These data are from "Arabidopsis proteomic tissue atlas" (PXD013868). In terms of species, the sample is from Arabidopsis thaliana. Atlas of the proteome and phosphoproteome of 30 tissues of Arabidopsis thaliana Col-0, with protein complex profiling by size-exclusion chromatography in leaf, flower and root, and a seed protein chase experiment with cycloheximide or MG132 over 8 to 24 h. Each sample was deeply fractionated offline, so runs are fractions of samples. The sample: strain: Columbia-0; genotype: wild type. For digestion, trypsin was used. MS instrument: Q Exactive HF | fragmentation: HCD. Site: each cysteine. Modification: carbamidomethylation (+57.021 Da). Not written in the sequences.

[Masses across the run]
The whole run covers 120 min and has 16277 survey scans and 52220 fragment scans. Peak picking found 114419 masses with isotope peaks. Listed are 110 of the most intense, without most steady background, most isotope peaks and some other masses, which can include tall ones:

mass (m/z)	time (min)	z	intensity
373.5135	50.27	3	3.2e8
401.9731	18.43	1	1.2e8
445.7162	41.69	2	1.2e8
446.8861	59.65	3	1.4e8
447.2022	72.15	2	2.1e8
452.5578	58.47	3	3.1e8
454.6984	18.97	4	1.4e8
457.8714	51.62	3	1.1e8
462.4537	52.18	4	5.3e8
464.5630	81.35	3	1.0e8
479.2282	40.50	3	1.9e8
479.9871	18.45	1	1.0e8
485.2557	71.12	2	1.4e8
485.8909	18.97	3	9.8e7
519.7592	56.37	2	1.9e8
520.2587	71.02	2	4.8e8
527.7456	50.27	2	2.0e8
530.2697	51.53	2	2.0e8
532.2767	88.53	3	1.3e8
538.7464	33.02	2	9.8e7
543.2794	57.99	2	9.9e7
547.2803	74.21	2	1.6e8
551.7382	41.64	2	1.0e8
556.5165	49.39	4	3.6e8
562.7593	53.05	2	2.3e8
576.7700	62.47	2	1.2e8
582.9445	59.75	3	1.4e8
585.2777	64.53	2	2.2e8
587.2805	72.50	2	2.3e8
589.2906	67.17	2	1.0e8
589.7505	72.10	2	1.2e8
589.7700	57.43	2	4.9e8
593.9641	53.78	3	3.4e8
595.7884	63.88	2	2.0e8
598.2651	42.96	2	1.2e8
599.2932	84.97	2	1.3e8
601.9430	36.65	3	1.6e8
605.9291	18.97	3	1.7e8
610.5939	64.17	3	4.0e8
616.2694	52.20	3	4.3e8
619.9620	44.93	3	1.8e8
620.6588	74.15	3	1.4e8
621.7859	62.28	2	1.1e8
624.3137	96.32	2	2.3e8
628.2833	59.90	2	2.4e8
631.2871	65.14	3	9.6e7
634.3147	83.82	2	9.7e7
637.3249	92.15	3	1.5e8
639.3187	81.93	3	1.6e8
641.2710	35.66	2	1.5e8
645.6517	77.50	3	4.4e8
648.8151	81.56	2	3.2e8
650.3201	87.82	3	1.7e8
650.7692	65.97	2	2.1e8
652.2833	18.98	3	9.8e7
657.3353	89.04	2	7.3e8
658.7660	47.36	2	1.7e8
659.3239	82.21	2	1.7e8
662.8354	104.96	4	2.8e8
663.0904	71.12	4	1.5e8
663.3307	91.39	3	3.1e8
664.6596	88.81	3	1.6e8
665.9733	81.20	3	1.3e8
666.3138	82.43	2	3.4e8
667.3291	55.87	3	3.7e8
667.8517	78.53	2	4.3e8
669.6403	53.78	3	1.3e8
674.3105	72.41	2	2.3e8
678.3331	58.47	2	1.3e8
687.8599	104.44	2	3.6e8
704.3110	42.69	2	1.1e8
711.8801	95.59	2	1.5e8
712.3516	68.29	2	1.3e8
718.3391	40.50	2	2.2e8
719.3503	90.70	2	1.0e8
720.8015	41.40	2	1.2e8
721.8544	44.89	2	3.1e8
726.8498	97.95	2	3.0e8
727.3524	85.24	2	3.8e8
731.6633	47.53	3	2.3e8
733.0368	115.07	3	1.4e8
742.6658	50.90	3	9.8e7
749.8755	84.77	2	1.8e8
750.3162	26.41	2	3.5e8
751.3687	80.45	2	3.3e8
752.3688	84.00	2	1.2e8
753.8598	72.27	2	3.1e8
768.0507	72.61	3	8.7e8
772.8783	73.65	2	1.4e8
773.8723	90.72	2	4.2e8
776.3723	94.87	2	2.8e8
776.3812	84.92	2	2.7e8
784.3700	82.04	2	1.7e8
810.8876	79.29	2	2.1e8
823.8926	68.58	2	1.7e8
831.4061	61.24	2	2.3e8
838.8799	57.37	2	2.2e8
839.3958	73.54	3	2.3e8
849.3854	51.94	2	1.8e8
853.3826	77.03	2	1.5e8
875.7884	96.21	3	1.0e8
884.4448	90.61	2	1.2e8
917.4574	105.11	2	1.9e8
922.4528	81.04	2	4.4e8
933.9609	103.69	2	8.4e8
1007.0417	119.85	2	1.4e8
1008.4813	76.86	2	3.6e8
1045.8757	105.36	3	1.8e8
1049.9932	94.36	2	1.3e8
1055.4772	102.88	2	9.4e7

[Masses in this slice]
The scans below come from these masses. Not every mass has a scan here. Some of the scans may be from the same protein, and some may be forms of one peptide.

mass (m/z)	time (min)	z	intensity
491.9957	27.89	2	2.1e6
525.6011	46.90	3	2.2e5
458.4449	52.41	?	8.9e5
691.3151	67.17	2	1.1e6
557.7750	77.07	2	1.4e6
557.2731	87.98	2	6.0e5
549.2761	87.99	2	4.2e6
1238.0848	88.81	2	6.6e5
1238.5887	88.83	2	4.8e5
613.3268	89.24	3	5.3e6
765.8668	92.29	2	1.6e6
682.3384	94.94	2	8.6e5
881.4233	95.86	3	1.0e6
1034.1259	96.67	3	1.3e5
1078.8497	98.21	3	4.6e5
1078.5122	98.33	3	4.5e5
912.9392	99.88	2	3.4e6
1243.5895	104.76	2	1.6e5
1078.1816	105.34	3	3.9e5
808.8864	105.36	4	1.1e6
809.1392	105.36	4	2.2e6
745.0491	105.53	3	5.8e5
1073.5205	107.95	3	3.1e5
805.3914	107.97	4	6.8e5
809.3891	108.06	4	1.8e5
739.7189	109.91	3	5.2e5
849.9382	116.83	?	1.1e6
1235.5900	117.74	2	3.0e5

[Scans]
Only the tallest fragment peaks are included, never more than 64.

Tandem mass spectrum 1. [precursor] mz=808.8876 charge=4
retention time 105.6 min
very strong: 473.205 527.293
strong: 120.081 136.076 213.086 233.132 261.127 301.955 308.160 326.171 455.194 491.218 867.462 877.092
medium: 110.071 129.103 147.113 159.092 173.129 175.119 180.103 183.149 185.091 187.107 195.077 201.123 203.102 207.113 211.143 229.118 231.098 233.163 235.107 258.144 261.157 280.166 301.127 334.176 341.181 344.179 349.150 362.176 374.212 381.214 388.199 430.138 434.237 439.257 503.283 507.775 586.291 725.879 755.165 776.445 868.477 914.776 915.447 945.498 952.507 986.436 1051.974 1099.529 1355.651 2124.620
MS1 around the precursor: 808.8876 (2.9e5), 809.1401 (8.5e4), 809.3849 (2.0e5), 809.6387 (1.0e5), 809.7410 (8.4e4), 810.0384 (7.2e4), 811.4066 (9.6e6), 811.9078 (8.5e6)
Possible peptides: {"ETIM(ox)LPGCDYNHWLIVMEFPKDPAPSR": "90%"}
From: Multiple organellar RNA editing factor 9, chloroplastic (MORF9, Q9LPZ1)
Matched peaks: y5 at 527.29; b4-18 at 473.21; y22^3+ at 877.09; b3-18 at 326.17; immonium F at 120.08; IM(ox) internal at 261.13; IM(ox)-28 internal at 233.13; y8 at 867.46; b2-18 at 213.09; immonium Y at 136.08; b4 at 491.22; y3^2+ at 180.10; LP internal at 211.14; immonium W at 159.09; y8^2+ at 434.24; y23^3+ at 914.78; LP-28 internal at 183.15; IM(ox)L internal at 374.21; b2 at 231.10; y1 at 175.12; y4-17^2+ at 207.11; y12-18 at 1355.65; b3 at 344.18; immonium H at 110.07; PKD internal at 341.18; a2 at 203.10; TIM(ox) internal at 362.18; b5-18 at 586.29; y9^2+ at 507.78; PS internal at 185.09; PGCD internal at 430.14

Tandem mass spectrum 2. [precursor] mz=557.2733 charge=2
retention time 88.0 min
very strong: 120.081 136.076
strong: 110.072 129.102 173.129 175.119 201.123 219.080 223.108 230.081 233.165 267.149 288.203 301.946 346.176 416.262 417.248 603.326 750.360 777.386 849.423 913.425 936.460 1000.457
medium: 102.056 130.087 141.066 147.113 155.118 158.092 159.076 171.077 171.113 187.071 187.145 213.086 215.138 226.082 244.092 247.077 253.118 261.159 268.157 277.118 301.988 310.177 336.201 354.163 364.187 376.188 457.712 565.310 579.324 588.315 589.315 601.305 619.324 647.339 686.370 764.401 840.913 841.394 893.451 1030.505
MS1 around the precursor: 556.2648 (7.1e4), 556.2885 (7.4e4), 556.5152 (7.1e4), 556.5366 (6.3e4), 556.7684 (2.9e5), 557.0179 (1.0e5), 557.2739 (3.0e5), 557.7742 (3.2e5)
Possible peptides: {"LSYM(ox)WELR": "99%"}
From: hypothetical protein (AT9943_LOCUS14871, A0A7G2F1J4)
Matched peaks: immonium Y at 136.08; y7 at 1000.46; y4 at 603.33; a2 at 173.13; y2 at 288.20; y1 at 175.12; y5 at 750.36; b2 at 201.12; y6 at 913.43; y3 at 417.25; y6-64 at 849.42; b3-18 at 346.18; y7-64 at 936.46; immonium E at 102.06; y1-17 at 158.09; b3 at 364.19

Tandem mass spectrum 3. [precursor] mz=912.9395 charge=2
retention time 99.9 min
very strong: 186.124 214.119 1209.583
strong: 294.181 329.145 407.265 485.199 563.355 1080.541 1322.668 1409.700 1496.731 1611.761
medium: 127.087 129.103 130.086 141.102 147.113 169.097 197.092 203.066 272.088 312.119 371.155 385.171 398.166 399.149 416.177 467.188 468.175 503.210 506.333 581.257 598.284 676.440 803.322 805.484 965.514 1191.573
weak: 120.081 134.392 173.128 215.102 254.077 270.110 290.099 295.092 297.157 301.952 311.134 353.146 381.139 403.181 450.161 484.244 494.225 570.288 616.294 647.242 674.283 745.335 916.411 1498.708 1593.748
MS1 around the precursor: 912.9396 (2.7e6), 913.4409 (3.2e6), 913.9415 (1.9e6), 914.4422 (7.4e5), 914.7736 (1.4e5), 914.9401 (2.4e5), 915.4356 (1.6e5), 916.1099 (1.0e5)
Possible peptides: {"NVDSSIEDCELGVLFK": "99%"}
From: Protein MEI2-like 4 (ML4, Q9LYN7)
Matched peaks: a2 at 186.12; b2 at 214.12; y10 at 1209.58; y3 at 407.27; y14 at 1611.76; y9 at 1080.54; b3 at 329.15; y5 at 563.36; y2 at 294.18; y11 at 1322.67; b5-18 at 485.20; y12 at 1409.70; y13 at 1496.73; y1 at 147.11; y8 at 965.51; b4 at 416.18; y6 at 676.44; b6-18 at 598.28; b3-17 at 312.12; DSS-18 internal at 272.09; y4 at 506.33; b5 at 503.21; y7 at 805.48; b4-17 at 399.15; b2-17 at 197.09; DS internal at 203.07; y1-17 at 130.09; y1-18 at 129.10; y10-18 at 1191.57; b4-18 at 398.17; b6 at 616.29; y14-18 at 1593.75; DSS internal at 290.10; immonium F at 120.08; VD internal at 215.10; b7 at 745.34; b3-18 at 311.13; DSSI internal at 403.18

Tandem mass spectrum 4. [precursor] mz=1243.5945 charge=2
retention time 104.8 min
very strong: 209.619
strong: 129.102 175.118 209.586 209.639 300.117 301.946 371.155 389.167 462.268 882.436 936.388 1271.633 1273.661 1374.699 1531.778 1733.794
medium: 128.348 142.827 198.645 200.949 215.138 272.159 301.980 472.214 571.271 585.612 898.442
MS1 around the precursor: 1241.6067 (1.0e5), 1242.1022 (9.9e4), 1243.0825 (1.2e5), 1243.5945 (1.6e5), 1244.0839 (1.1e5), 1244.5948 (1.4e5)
Possible peptides: {"SETAVTYDSPYPLYAM(ox)AFSSLR via the M+1 peak": "90%"}
From: Protein TRANSPARENT TESTA GLABRA 1 (TTG1, Q9XGN1)
Matched peaks: b4 at 389.17; y13 at 1531.78; b4-18 at 371.16; y15 at 1733.79; y11 at 1271.63; y1 at 175.12; b9-18 at 936.39; y4 at 462.27; b3-18 at 300.12; TAV internal at 272.16; b6-18 at 571.27; y8 at 898.44

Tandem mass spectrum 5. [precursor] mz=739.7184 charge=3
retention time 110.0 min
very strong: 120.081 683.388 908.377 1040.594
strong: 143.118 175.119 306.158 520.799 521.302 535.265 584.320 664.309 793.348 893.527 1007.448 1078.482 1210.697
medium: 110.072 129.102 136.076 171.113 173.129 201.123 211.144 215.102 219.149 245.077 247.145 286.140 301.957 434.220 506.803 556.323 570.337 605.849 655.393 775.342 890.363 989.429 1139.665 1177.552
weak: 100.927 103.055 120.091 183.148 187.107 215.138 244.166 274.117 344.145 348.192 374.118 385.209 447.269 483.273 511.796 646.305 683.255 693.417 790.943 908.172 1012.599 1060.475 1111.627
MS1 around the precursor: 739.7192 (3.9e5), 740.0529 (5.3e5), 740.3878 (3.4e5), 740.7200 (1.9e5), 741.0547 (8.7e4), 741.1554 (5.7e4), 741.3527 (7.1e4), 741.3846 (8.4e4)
Possible peptides: {"SLFVHVPLFVAVDEETQMR": "99%"}
From: Pyrrolidone-carboxylate peptidase (AN1_LOCUS4820, A0A654EUU9)
Matched peaks: y7 at 908.38; b6 at 683.39; immonium F at 120.08; b9 at 1040.59; y6 at 793.35; y8 at 1007.45; y9 at 1078.48; y5 at 664.31; y4 at 535.27; b8 at 893.53; y2 at 306.16; y1 at 175.12; VA-28 internal at 143.12; b9^2+ isotope at 521.30; b9^2+ at 520.80; b11 at 1210.70; b5 at 584.32; VA internal at 171.11; y3 at 434.22; a2 at 173.13; b10^2+ at 570.34; b10 at 1139.67; a5 at 556.32; immonium H at 110.07; AVD internal at 286.14; y7-18 at 890.36; b2 at 201.12; y6-18 at 775.34; VD internal at 215.10; FV-28 internal at 219.15; b12^2+ at 655.39; DE internal at 245.08; PL internal at 211.14; FV internal at 247.15; b11^2+ at 605.85; y8-18 at 989.43; y10 at 1177.55; HVPL internal at 447.27; DEE internal at 374.12; b3 at 348.19; VDE internal at 344.15; PL-28 internal at 183.15; y9-18 at 1060.48; a9 at 1012.60; FVHV internal at 483.27; VD-28 internal at 187.11; b9-18^2+ at 511.80; VAVD internal at 385.21; y5-18 at 646.31

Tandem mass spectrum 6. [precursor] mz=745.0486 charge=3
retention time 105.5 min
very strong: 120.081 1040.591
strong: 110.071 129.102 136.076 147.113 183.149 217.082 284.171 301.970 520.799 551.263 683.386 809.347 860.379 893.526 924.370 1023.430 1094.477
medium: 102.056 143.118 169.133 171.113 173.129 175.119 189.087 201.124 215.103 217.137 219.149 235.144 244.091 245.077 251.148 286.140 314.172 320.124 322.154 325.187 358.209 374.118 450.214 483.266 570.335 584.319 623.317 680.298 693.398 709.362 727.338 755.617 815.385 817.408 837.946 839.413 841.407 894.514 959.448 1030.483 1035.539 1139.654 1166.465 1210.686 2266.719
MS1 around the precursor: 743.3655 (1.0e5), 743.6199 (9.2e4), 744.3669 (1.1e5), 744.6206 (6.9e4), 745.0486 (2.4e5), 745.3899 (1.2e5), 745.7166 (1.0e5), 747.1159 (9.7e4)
Relative to scan 5, this peptide measures about 15.99 Da heavier. Shared peaks include scan 5's b6, b8, b9, b9^2+, b10, b10^2+, b11 and y1. Moved by the same mass: that scan's y2 to 322.15, y3 to 450.21, y4 to 551.26, y5 to 680.30, y6 to 809.35.
Possible peptides: {"SLFVHVPLFVAVDEETQM(ox)R": "99%"}
From: Pyrrolidone-carboxylate peptidase (AN1_LOCUS4820, A0A654EUU9)
Matched peaks: immonium F at 120.08; b9 at 1040.59; y7 at 924.37; b6 at 683.39; y7-64 at 860.38; immonium H at 110.07; b8 at 893.53; y9 at 1094.48; y4 at 551.26; b9^2+ at 520.80; y6 at 809.35; y8 at 1023.43; DE-28 internal at 217.08; y1 at 175.12; y5 at 680.30; b5 at 584.32; b11 at 1210.69; VA-28 internal at 143.12; b2 at 201.12; b10^2+ at 570.34; y3 at 450.21; VA internal at 171.11; y8-64 at 959.45; PLF internal at 358.21; b10 at 1139.65; AVD internal at 286.14; y2 at 322.15; a2 at 173.13; DE internal at 245.08; y9-64 at 1030.48; immonium E at 102.06; DEE internal at 374.12; VD internal at 215.10

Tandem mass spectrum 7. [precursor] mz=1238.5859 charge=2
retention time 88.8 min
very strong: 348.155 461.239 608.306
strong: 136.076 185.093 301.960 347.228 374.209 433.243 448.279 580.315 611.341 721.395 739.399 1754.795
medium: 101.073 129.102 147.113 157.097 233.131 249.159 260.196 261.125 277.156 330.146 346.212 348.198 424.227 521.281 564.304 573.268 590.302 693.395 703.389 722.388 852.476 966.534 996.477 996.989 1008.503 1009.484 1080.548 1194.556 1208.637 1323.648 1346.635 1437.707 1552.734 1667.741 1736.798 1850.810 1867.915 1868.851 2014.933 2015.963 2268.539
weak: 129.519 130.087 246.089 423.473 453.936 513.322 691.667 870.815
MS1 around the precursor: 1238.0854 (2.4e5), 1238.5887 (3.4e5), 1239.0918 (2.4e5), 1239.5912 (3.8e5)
Possible peptides: {"SPYIFISDDNDQNNLQYTSLK via the M+1 peak": "99%"}
From: Uncharacterized protein (A0MF80)
Matched peaks: b3 at 348.16; b4 at 461.24; b5 at 608.31; immonium Y at 136.08; y5 at 611.34; y15 at 1754.80; b6 at 721.40; y4 at 448.28; y3 at 347.23; a4 at 433.24; y6 at 739.40; b2 at 185.09; a5 at 580.32; PYI internal at 374.21; y1 at 147.11; PY internal at 261.13; y17 at 2014.93; b3-18 at 330.15; y20^2+ at 1194.56; y8 at 966.53; b5-18 at 590.30; y14 at 1667.74; y13 at 1552.73; a6 at 693.40; PY-28 internal at 233.13; y9 at 1080.55; y1-18 at 129.10; y7 at 852.48; b6-18 at 703.39; y12 at 1437.71; y2 at 260.20; b15 at 1736.80; a2 at 157.10; YIF internal at 424.23; y10 at 1208.64; y16-17 at 1850.81; immonium Q at 101.07; y11 at 1323.65; YI internal at 277.16; YI-28 internal at 249.16; y1-17 at 130.09

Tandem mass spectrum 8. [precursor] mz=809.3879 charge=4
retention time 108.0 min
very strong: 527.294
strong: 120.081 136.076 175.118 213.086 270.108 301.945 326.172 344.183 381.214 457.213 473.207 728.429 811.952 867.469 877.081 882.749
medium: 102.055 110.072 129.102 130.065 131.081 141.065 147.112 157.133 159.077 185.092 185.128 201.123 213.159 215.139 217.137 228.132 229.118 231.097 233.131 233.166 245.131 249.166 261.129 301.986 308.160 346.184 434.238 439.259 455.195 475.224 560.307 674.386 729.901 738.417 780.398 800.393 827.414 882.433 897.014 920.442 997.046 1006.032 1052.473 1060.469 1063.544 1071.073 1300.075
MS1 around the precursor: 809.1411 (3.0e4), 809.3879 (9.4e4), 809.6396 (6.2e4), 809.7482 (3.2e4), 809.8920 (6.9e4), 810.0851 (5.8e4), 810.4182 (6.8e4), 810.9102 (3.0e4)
Possible peptides: {"ETIMLPGCDYNHWLIVM(ox)EFPKDPAPSR via the M+2 peak": "45%", "ETIMLPGCDYN(deam)HWLIVM(ox)EFPKDPAPSR via the M+1 peak": "5%"}
From: Multiple organellar RNA editing factor 9, chloroplastic (MORF9, Q9LPZ1), if the peptide is right
Matched peaks, taking the likeliest candidate: y5 at 527.29; b3-18 at 326.17; immonium F at 120.08; y8 at 867.47; b2-18 at 213.09; b3 at 344.18; immonium Y at 136.08; y1 at 175.12; b4-18 at 457.21; a1 at 102.06; b2 at 231.10; y8^2+ at 434.24; immonium H at 110.07; b4 at 475.22

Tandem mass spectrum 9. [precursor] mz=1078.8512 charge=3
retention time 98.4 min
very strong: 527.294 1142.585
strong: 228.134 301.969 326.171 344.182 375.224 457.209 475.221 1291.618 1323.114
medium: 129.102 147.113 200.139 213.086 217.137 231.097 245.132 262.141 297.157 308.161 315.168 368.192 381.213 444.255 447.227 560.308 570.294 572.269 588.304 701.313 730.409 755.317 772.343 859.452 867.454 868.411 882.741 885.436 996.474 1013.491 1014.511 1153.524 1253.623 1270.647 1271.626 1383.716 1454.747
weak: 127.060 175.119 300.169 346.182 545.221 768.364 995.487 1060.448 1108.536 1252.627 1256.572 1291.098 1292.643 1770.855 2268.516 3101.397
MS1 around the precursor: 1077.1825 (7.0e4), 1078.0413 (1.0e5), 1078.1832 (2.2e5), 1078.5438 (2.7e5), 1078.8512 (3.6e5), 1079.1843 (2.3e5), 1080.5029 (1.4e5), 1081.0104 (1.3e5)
Possible peptides: {"ETIMLPGCDYNHWLIVM(ox)EFPKDPAPSR via the M+2 peak": "85%"}
From: Multiple organellar RNA editing factor 9, chloroplastic (MORF9, Q9LPZ1)
Matched peaks: y5 at 527.29; b3 at 344.18; b3-18 at 326.17; b4 at 475.22; y22^2+ at 1323.11; b4-18 at 457.21; b5-18 at 570.29; b2-18 at 213.09; IM-28 internal at 217.14; a4 at 447.23; b5 at 588.30; b2 at 231.10; a5 at 560.31; IM internal at 245.13; y18^2+ at 1108.54; y1 at 175.12; WL internal at 300.17; TIM internal at 346.18

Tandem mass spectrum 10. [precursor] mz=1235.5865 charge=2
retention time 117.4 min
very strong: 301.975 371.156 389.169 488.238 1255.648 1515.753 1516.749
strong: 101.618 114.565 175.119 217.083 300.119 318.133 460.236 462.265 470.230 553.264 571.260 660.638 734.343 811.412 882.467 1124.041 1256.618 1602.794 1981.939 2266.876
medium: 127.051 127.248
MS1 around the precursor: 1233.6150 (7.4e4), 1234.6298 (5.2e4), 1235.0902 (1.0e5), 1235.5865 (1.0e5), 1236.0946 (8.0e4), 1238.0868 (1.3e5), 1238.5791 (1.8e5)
Possible peptides: {"SETAVTYDSPYPLYAMAFSSLR via the M+1 peak": "99%"}
From: Protein TRANSPARENT TESTA GLABRA 1 (TTG1, Q9XGN1)
Matched peaks: b4 at 389.17; b4-18 at 371.16; y13 isotope at 1516.75; y13 at 1515.75; y11 at 1255.65; b5 at 488.24; b3-18 at 300.12; y14 at 1602.79; b2 at 217.08; b5-18 at 470.23; y1 at 175.12; y17 at 1981.94; y8 at 882.47; b7-18 at 734.34; y4 at 462.27; b3 at 318.13; y7 at 811.41

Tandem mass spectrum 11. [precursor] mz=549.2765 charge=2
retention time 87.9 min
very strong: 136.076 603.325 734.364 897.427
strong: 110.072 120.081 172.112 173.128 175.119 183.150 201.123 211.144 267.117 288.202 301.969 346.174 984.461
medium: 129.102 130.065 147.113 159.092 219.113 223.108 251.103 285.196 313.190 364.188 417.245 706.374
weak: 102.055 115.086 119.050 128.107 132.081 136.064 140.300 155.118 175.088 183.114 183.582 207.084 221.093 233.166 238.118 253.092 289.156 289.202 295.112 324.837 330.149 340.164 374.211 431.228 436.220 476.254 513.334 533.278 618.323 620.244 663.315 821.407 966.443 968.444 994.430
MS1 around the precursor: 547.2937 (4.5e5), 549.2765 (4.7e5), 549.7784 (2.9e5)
Relative to scan 2, the neutral mass is about 15.99 Da lighter. Recurring here: that scan's b2, b3, y1, y2, y3 and y4. Moved by the same mass: that scan's y5 to 734.36, y6 to 897.43, y7 to 984.46.
Possible peptides: {"LSYMWELR": "99%"}
From: hypothetical protein (AT9943_LOCUS14871, A0A7G2F1J4)
Matched peaks: immonium Y at 136.08; y4 at 603.33; y5 at 734.36; y6 at 897.43; y7 at 984.46; a2 at 173.13; b2 at 201.12; y2 at 288.20; b3-18 at 346.17; YM-28 internal at 267.12; y1 at 175.12; y3 at 417.25; immonium W at 159.09; b3 at 364.19; SY internal at 251.10; SY-28 internal at 223.11; b2-18 at 183.11; y7-18 at 966.44; immonium E at 102.06; YM internal at 295.11

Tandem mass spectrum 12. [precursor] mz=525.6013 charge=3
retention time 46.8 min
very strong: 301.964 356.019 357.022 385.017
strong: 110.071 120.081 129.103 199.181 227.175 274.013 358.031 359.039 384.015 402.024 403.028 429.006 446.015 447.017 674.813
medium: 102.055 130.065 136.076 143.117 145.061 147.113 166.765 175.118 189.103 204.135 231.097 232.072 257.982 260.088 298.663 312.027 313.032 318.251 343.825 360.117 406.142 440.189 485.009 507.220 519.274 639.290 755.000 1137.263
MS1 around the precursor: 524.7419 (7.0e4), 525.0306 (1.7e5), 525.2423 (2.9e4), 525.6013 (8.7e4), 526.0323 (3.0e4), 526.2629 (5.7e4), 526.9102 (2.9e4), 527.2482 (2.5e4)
Possible peptides: none found

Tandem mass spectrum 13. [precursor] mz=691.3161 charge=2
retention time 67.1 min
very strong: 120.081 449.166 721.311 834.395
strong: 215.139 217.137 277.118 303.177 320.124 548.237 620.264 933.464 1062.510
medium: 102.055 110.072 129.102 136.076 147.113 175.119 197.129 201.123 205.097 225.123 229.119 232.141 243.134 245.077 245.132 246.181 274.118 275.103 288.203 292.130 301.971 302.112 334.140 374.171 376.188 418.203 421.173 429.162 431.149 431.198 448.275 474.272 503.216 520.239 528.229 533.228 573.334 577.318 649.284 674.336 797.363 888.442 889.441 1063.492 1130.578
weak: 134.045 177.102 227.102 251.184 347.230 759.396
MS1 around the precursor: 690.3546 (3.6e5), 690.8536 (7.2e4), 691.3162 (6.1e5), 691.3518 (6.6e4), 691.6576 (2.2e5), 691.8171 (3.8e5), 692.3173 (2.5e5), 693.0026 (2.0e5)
Possible peptides: {"N(deam)GFEVITSDDAGR": "98%"}
From: Pyrrolidone-carboxylate peptidase (AN1_LOCUS4820, A0A654EUU9)
Matched peaks: y8 at 834.40; y7 at 721.31; immonium F at 120.08; b4 at 449.17; b3 at 320.12; y9 at 933.46; y6 at 620.26; b5 at 548.24; FE internal at 277.12; y10 at 1062.51; y3 at 303.18; IT internal at 215.14; y5 at 533.23; y4 at 418.20; a5 at 520.24; EV internal at 229.12; FEV internal at 376.19; EV-28 internal at 201.12; a4 at 421.17; IT-18 internal at 197.13; y1 at 175.12; b3-18 at 302.11; a3 at 292.13; immonium E at 102.06; GF internal at 205.10; GFE internal at 334.14; y2 at 232.14; GF-28 internal at 177.10

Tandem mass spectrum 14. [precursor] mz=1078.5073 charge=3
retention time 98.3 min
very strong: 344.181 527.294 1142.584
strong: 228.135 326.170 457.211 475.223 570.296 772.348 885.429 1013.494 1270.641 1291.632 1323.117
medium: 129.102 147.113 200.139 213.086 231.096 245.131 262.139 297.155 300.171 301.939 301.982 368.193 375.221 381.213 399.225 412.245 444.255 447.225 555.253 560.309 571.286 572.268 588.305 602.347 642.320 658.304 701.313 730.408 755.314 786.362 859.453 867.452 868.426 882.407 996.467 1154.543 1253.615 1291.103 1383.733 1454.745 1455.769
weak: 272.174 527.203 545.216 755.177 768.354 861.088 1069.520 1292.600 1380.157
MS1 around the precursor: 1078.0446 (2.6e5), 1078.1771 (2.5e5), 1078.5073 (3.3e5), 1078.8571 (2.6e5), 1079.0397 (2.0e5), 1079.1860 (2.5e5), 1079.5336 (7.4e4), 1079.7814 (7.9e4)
Possible peptides: {"ETIMLPGCDYNHWLIVM(ox)EFPKDPAPSR via the M+1 peak": "70%", "ETIMLPGCDYN(deam)HWLIVM(ox)EFPKDPAPSR": "15%"}
From: Multiple organellar RNA editing factor 9, chloroplastic (MORF9, Q9LPZ1)
Matched peaks, taking the likeliest candidate: y5 at 527.29; b3 at 344.18; y22^2+ at 1323.12; b3-18 at 326.17; b4 at 475.22; b4-18 at 457.21; b5-18 at 570.30; b2-18 at 213.09; a5 at 560.31; b2 at 231.10; b5 at 588.31; a4 at 447.23; y6 at 642.32

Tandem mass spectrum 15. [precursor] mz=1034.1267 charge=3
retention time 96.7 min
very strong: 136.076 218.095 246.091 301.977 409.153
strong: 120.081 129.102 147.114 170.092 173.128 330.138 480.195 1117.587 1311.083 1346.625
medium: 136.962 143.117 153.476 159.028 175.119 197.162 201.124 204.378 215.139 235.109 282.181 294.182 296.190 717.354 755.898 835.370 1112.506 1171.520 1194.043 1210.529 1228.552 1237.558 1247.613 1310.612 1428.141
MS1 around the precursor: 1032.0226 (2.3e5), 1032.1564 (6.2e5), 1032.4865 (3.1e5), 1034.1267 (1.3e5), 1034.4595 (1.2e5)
Possible peptides: {"NMYAFSTTTYTGFQ(deam)CTIDEETSEKFK": "85%", "NMYAFSTTTYTGFQCTIDEETSEKFK via the M+1 peak": "5%"}
From: Multiple organellar RNA editing factor 9, chloroplastic (MORF9, Q9LPZ1)
Matched peaks, taking the likeliest candidate: b3 at 409.15; b2 at 246.09; a2 at 218.10; immonium Y at 136.08; b4 at 480.20; y22^2+ at 1311.08; immonium F at 120.08; y1-18 at 129.10; y23^2+ at 1346.63; y1 at 147.11; YA internal at 235.11; y21^2+ at 1237.56; y20^2+ at 1194.04; y24^2+ at 1428.14; y21-18^2+ at 1228.55; y2 at 294.18; y9 at 1112.51; TI internal at 215.14

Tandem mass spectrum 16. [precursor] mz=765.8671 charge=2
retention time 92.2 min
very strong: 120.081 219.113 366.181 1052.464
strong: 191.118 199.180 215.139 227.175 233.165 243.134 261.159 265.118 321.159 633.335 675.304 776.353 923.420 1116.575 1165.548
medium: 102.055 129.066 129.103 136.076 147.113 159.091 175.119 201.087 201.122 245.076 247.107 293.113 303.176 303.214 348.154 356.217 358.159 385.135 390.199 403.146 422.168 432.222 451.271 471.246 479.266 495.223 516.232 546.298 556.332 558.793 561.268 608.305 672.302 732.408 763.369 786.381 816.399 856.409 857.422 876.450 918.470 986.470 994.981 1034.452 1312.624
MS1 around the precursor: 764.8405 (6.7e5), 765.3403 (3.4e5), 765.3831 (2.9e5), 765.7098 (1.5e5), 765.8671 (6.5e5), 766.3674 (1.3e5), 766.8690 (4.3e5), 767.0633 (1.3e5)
Possible peptides: {"FAFIEFTNEEGAR": "99%"}
From: Polyadenylate-binding protein-interacting protein 10 (CID10, Q9SG10)
Matched peaks: immonium F at 120.08; y9 at 1052.46; b3 at 366.18; b2 at 219.11; y8 at 923.42; FI-28 internal at 233.17; y10 at 1165.55; y7 at 776.35; a2 at 191.12; IE-28 internal at 215.14; IE internal at 243.13; y6 at 675.30; FI internal at 261.16; immonium E at 102.06; y3 at 303.18; y4 at 432.22; a4 at 451.27; y11 at 1312.62; FIE internal at 390.20; y1 at 175.12; GA internal at 129.07; y9-18 at 1034.45; y5 at 561.27; b5 at 608.31; b4 at 479.27

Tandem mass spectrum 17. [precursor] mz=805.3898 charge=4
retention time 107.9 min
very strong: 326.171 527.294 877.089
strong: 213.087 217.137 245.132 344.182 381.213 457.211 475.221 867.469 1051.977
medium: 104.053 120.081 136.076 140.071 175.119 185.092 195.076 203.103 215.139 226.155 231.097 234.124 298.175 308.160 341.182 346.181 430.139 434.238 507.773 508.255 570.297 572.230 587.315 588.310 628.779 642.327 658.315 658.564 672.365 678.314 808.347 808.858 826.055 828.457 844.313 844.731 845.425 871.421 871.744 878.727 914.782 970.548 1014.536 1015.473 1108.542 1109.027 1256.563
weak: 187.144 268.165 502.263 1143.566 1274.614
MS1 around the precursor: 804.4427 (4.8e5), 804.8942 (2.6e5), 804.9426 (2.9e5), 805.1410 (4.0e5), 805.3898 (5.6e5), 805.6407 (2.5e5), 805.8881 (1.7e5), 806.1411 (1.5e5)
Possible peptides: {"ETIMLPGCDYNHWLIVMEFPKDPAPSR via the M+2 peak": "85%", "ETIMLPGCDYN(deam)HWLIVMEFPKDPAPSR via the M+1 peak": "5%"}
From: Multiple organellar RNA editing factor 9, chloroplastic (MORF9, Q9LPZ1)
Matched peaks, taking the likeliest candidate: y5 at 527.29; y22^3+ at 877.09; b3-18 at 326.17; b3 at 344.18; b4-18 at 457.21; b2-18 at 213.09; y8 at 867.47; IM internal at 245.13; IM-28 internal at 217.14; b4 at 475.22; y23^3+ at 914.78; b2 at 231.10; y8^2+ at 434.24; y9^2+ at 507.77; b5-18 at 570.30; immonium F at 120.08; immonium Y at 136.08; PGCD internal at 430.14; PS internal at 185.09; a2 at 203.10; PKD internal at 341.18; immonium M at 104.05; y6 at 642.33; b5 at 588.31; y21^3+ at 844.73; y9 at 1014.54; TI internal at 215.14; y1 at 175.12; TIM internal at 346.18; PK internal at 226.16; y11 at 1274.61; TI-28 internal at 187.14; EFPK internal at 502.26; LPG internal at 268.17

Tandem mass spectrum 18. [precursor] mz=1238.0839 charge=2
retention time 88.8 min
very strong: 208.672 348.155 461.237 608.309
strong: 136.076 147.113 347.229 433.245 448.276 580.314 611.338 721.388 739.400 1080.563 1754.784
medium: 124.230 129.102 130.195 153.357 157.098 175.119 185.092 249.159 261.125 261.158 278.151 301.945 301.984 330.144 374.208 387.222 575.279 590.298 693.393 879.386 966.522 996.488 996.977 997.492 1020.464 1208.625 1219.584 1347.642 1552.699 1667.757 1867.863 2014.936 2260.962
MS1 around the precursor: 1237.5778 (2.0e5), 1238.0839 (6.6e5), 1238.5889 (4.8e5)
Possible peptides: {"SPYIFISDDNDQNNLQYTSLK": "99%"}
From: Uncharacterized protein (A0MF80)
Matched peaks: b3 at 348.16; b5 at 608.31; b4 at 461.24; immonium Y at 136.08; b6 at 721.39; y5 at 611.34; y15 at 1754.78; y3 at 347.23; y4 at 448.28; y6 at 739.40; a4 at 433.25; a5 at 580.31; y9 at 1080.56; y1 at 147.11; PY internal at 261.13; y17 at 2014.94; y1-18 at 129.10; y16 at 1867.86; PYI internal at 374.21; a6 at 693.39; b5-18 at 590.30; y14 at 1667.76; y10 at 1208.63; a2 at 157.10; b2 at 185.09; b3-18 at 330.14; b9-18 at 1020.46; y8 at 966.52; IF internal at 261.16

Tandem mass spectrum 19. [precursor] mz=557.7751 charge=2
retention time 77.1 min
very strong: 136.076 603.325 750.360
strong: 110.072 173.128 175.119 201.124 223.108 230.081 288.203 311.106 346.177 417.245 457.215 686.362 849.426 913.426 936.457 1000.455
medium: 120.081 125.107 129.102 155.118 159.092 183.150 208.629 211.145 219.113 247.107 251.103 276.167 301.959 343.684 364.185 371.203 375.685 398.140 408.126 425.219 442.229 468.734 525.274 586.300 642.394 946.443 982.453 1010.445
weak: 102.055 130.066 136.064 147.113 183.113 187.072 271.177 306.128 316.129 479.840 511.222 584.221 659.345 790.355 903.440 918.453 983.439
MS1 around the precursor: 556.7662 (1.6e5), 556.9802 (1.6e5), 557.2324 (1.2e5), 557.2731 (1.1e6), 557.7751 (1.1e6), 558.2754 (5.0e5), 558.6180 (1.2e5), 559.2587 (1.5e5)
Possible peptides: {"LSYM(ox)WELR via the M+1 peak": "99%"}
From: hypothetical protein (AT9943_LOCUS14871, A0A7G2F1J4)
Matched peaks: immonium Y at 136.08; y4 at 603.33; y5 at 750.36; y2 at 288.20; y7 at 1000.46; a2 at 173.13; y6 at 913.43; y6-64 at 849.43; y7-64 at 936.46; b2 at 201.12; y5-64 at 686.36; y1 at 175.12; SY-28 internal at 223.11; y3 at 417.25; YM(ox) internal at 311.11; y6^2+ at 457.22; b3-18 at 346.18; y6-64^2+ at 425.22; b3 at 364.19; y5^2+ at 375.69; SY internal at 251.10; immonium W at 159.09; y5-64^2+ at 343.68; SYM(ox) internal at 398.14; y4-17 at 586.30; precursor-64^2+ at 525.27; y7-18 at 982.45; b2-18 at 183.11; b4 at 511.22; y2-17 at 271.18; WE internal at 316.13; immonium E at 102.06; SYM(ox)W internal at 584.22

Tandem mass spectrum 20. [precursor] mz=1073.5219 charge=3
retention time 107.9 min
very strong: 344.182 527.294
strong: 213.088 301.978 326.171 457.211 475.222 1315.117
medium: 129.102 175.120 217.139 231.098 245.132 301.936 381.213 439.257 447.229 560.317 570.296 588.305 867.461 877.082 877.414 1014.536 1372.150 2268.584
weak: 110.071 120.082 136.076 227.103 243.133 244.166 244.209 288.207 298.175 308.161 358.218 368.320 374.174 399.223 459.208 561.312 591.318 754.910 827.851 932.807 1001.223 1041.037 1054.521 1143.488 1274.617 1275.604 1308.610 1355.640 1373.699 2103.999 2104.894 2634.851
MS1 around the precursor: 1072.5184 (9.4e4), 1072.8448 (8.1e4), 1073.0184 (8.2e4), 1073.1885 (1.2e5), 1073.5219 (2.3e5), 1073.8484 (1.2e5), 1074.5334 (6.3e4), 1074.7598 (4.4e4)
Possible peptides: {"ETIMLPGCDYNHWLIVMEFPKDPAPSR via the M+2 peak": "90%"}
From: Multiple organellar RNA editing factor 9, chloroplastic (MORF9, Q9LPZ1)
Matched peaks: y5 at 527.29; b3 at 344.18; y22^2+ at 1315.12; b3-18 at 326.17; b4 at 475.22; b4-18 at 457.21; b2-18 at 213.09; b5-18 at 570.30; y8 at 867.46; b2 at 231.10; IM internal at 245.13; y1 at 175.12; b5 at 588.31; a4 at 447.23; y9 at 1014.54; EFP internal at 374.17; IML internal at 358.22; y12 at 1373.70; y11 at 1274.62; immonium Y at 136.08; immonium F at 120.08; immonium H at 110.07

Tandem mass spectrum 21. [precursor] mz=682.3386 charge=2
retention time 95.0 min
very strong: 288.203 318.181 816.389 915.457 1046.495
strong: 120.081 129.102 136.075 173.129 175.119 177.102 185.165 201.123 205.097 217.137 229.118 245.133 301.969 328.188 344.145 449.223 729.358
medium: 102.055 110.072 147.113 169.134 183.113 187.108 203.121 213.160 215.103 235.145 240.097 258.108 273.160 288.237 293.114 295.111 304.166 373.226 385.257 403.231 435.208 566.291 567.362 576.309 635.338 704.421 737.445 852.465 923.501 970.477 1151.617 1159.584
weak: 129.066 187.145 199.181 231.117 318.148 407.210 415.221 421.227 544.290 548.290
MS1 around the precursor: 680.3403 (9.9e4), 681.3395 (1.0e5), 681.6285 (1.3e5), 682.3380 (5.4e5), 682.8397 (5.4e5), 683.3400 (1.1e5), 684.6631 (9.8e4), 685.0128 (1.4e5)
Possible peptides: {"GFIMVSYYDIR": "99%"}
From: Protein MEI2-like 4 (ML4, Q9LYN7)
Matched peaks: y6 at 816.39; b3 at 318.18; y2 at 288.20; y8 at 1046.50; y7 at 915.46; a2 at 177.10; b2 at 205.10; y1 at 175.12; immonium F at 120.08; immonium Y at 136.08; DI-28 internal at 201.12; IM-28 internal at 217.14; IM internal at 245.13; DI internal at 229.12; y5 at 729.36; b4 at 449.22; y9 at 1159.58; y4 at 566.29; VS internal at 187.11; MV-28 internal at 203.12; y3 at 403.23; a4 at 421.23; MV internal at 231.12; b5 at 548.29; MVS internal at 318.15

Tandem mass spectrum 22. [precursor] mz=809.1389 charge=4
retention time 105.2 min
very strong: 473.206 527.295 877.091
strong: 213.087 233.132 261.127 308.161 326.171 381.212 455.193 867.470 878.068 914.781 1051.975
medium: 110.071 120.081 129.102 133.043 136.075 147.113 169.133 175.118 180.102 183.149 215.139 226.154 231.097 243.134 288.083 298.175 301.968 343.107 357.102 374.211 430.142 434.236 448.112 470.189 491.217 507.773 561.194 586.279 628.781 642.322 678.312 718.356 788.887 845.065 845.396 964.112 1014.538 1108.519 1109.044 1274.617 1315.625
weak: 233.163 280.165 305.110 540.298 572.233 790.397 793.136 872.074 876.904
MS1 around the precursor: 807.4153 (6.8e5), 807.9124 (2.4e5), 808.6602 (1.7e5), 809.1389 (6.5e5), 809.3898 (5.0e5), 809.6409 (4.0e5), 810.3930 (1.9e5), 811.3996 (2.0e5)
Possible peptides: {"ETIM(ox)LPGCDYNHWLIVMEFPKDPAPSR via the M+1 peak": "80%", "ETIM(ox)LPGCDYN(deam)HWLIVMEFPKDPAPSR": "10%"}
From: Multiple organellar RNA editing factor 9, chloroplastic (MORF9, Q9LPZ1)
Matched peaks, taking the likeliest candidate: y5 at 527.30; b4-18 at 473.21; y22^3+ at 877.09; b3-18 at 326.17; IM(ox) internal at 261.13; y8 at 867.47; IM(ox)-28 internal at 233.13; b2-18 at 213.09; y23^3+ at 914.78; y8^2+ at 434.24; b2 at 231.10; immonium F at 120.08; immonium Y at 136.08; y1 at 175.12; immonium H at 110.07; b4 at 491.22; y11 at 1274.62; TI internal at 215.14; IM(ox)L internal at 374.21; PGCD internal at 430.14; y9^2+ at 507.77; y9 at 1014.54; y6 at 642.32; immonium C(cam) at 133.04; PK internal at 226.15

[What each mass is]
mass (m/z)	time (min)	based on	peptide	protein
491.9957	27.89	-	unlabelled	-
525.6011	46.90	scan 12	unlabelled	-
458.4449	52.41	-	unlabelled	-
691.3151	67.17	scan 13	N(deam)GFEVITSDDAGR	Pyrrolidone-carboxylate peptidase (A0A654EUU9)
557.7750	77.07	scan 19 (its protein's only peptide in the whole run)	LSYM(ox)WELR via the M+1 peak	hypothetical protein (A0A7G2F1J4) (rests on one peptide)
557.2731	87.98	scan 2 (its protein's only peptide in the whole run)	LSYM(ox)WELR	hypothetical protein (A0A7G2F1J4) (rests on one peptide)
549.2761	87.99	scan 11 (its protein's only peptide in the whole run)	LSYMWELR	hypothetical protein (A0A7G2F1J4) (rests on one peptide)
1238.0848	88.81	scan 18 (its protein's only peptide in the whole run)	SPYIFISDDNDQNNLQYTSLK	Uncharacterized protein (A0MF80) (rests on one peptide)
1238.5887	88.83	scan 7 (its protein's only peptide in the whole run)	SPYIFISDDNDQNNLQYTSLK via the M+1 peak	Uncharacterized protein (A0MF80) (rests on one peptide)
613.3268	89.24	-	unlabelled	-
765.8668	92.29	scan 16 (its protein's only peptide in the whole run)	FAFIEFTNEEGAR	CID10 (rests on one peptide)
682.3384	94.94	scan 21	GFIMVSYYDIR	ML4
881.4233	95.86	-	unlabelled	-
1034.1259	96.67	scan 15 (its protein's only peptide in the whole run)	NMYAFSTTTYTGFQ(deam)CTIDEETSEKFK	MORF9 (rests on one peptide)
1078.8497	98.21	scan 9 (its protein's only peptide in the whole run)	ETIMLPGCDYNHWLIVM(ox)EFPKDPAPSR via the M+2 peak	MORF9 (rests on one peptide)
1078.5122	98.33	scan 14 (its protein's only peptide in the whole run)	ETIMLPGCDYNHWLIVM(ox)EFPKDPAPSR via the M+1 peak (uncertain)	MORF9 (rests on one peptide)
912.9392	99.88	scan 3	NVDSSIEDCELGVLFK	ML4
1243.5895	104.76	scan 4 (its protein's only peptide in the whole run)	SETAVTYDSPYPLYAM(ox)AFSSLR via the M+1 peak	TTG1 (rests on one peptide)
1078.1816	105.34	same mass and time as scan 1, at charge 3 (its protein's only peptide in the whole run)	ETIM(ox)LPGCDYNHWLIVMEFPKDPAPSR	MORF9 (rests on one peptide)
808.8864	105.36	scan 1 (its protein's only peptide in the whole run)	ETIM(ox)LPGCDYNHWLIVMEFPKDPAPSR	MORF9 (rests on one peptide)
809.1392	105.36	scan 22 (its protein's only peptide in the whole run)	ETIM(ox)LPGCDYNHWLIVMEFPKDPAPSR via the M+1 peak (uncertain)	MORF9 (rests on one peptide)
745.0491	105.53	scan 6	SLFVHVPLFVAVDEETQM(ox)R	Pyrrolidone-carboxylate peptidase (A0A654EUU9)
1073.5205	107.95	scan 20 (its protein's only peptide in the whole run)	ETIMLPGCDYNHWLIVMEFPKDPAPSR via the M+2 peak	MORF9 (rests on one peptide)
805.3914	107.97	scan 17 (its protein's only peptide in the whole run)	ETIMLPGCDYNHWLIVMEFPKDPAPSR via the M+2 peak	MORF9 (rests on one peptide)
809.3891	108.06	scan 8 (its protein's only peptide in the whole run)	ETIMLPGCDYNHWLIVM(ox)EFPKDPAPSR via the M+2 peak (only a guess)	MORF9, if the peptide is right (rests on one peptide)
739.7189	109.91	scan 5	SLFVHVPLFVAVDEETQMR	Pyrrolidone-carboxylate peptidase (A0A654EUU9)
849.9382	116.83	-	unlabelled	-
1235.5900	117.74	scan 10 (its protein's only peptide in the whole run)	SETAVTYDSPYPLYAMAFSSLR via the M+1 peak	TTG1 (rests on one peptide)

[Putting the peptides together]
- Scans 1, 9, 14, 15, 17, 20 and 22: 2 peptides of Multiple organellar RNA editing factor 9, chloroplastic (MORF9, Q9LPZ1). These scans cover residues 78-104 and 128-153 of its 232 residues. Scan 8 may belong here too.
- Scans 3 and 21: 2 peptides of Protein MEI2-like 4 (ML4, Q9LYN7). These scans cover residues 217-232 and 248-258 of its 907 residues.
- Scans 5, 6 and 13: 2 peptides of Pyrrolidone-carboxylate peptidase (AN1_LOCUS4820, A0A654EUU9). These scans cover residues 154-166 and 187-205 of its 219 residues.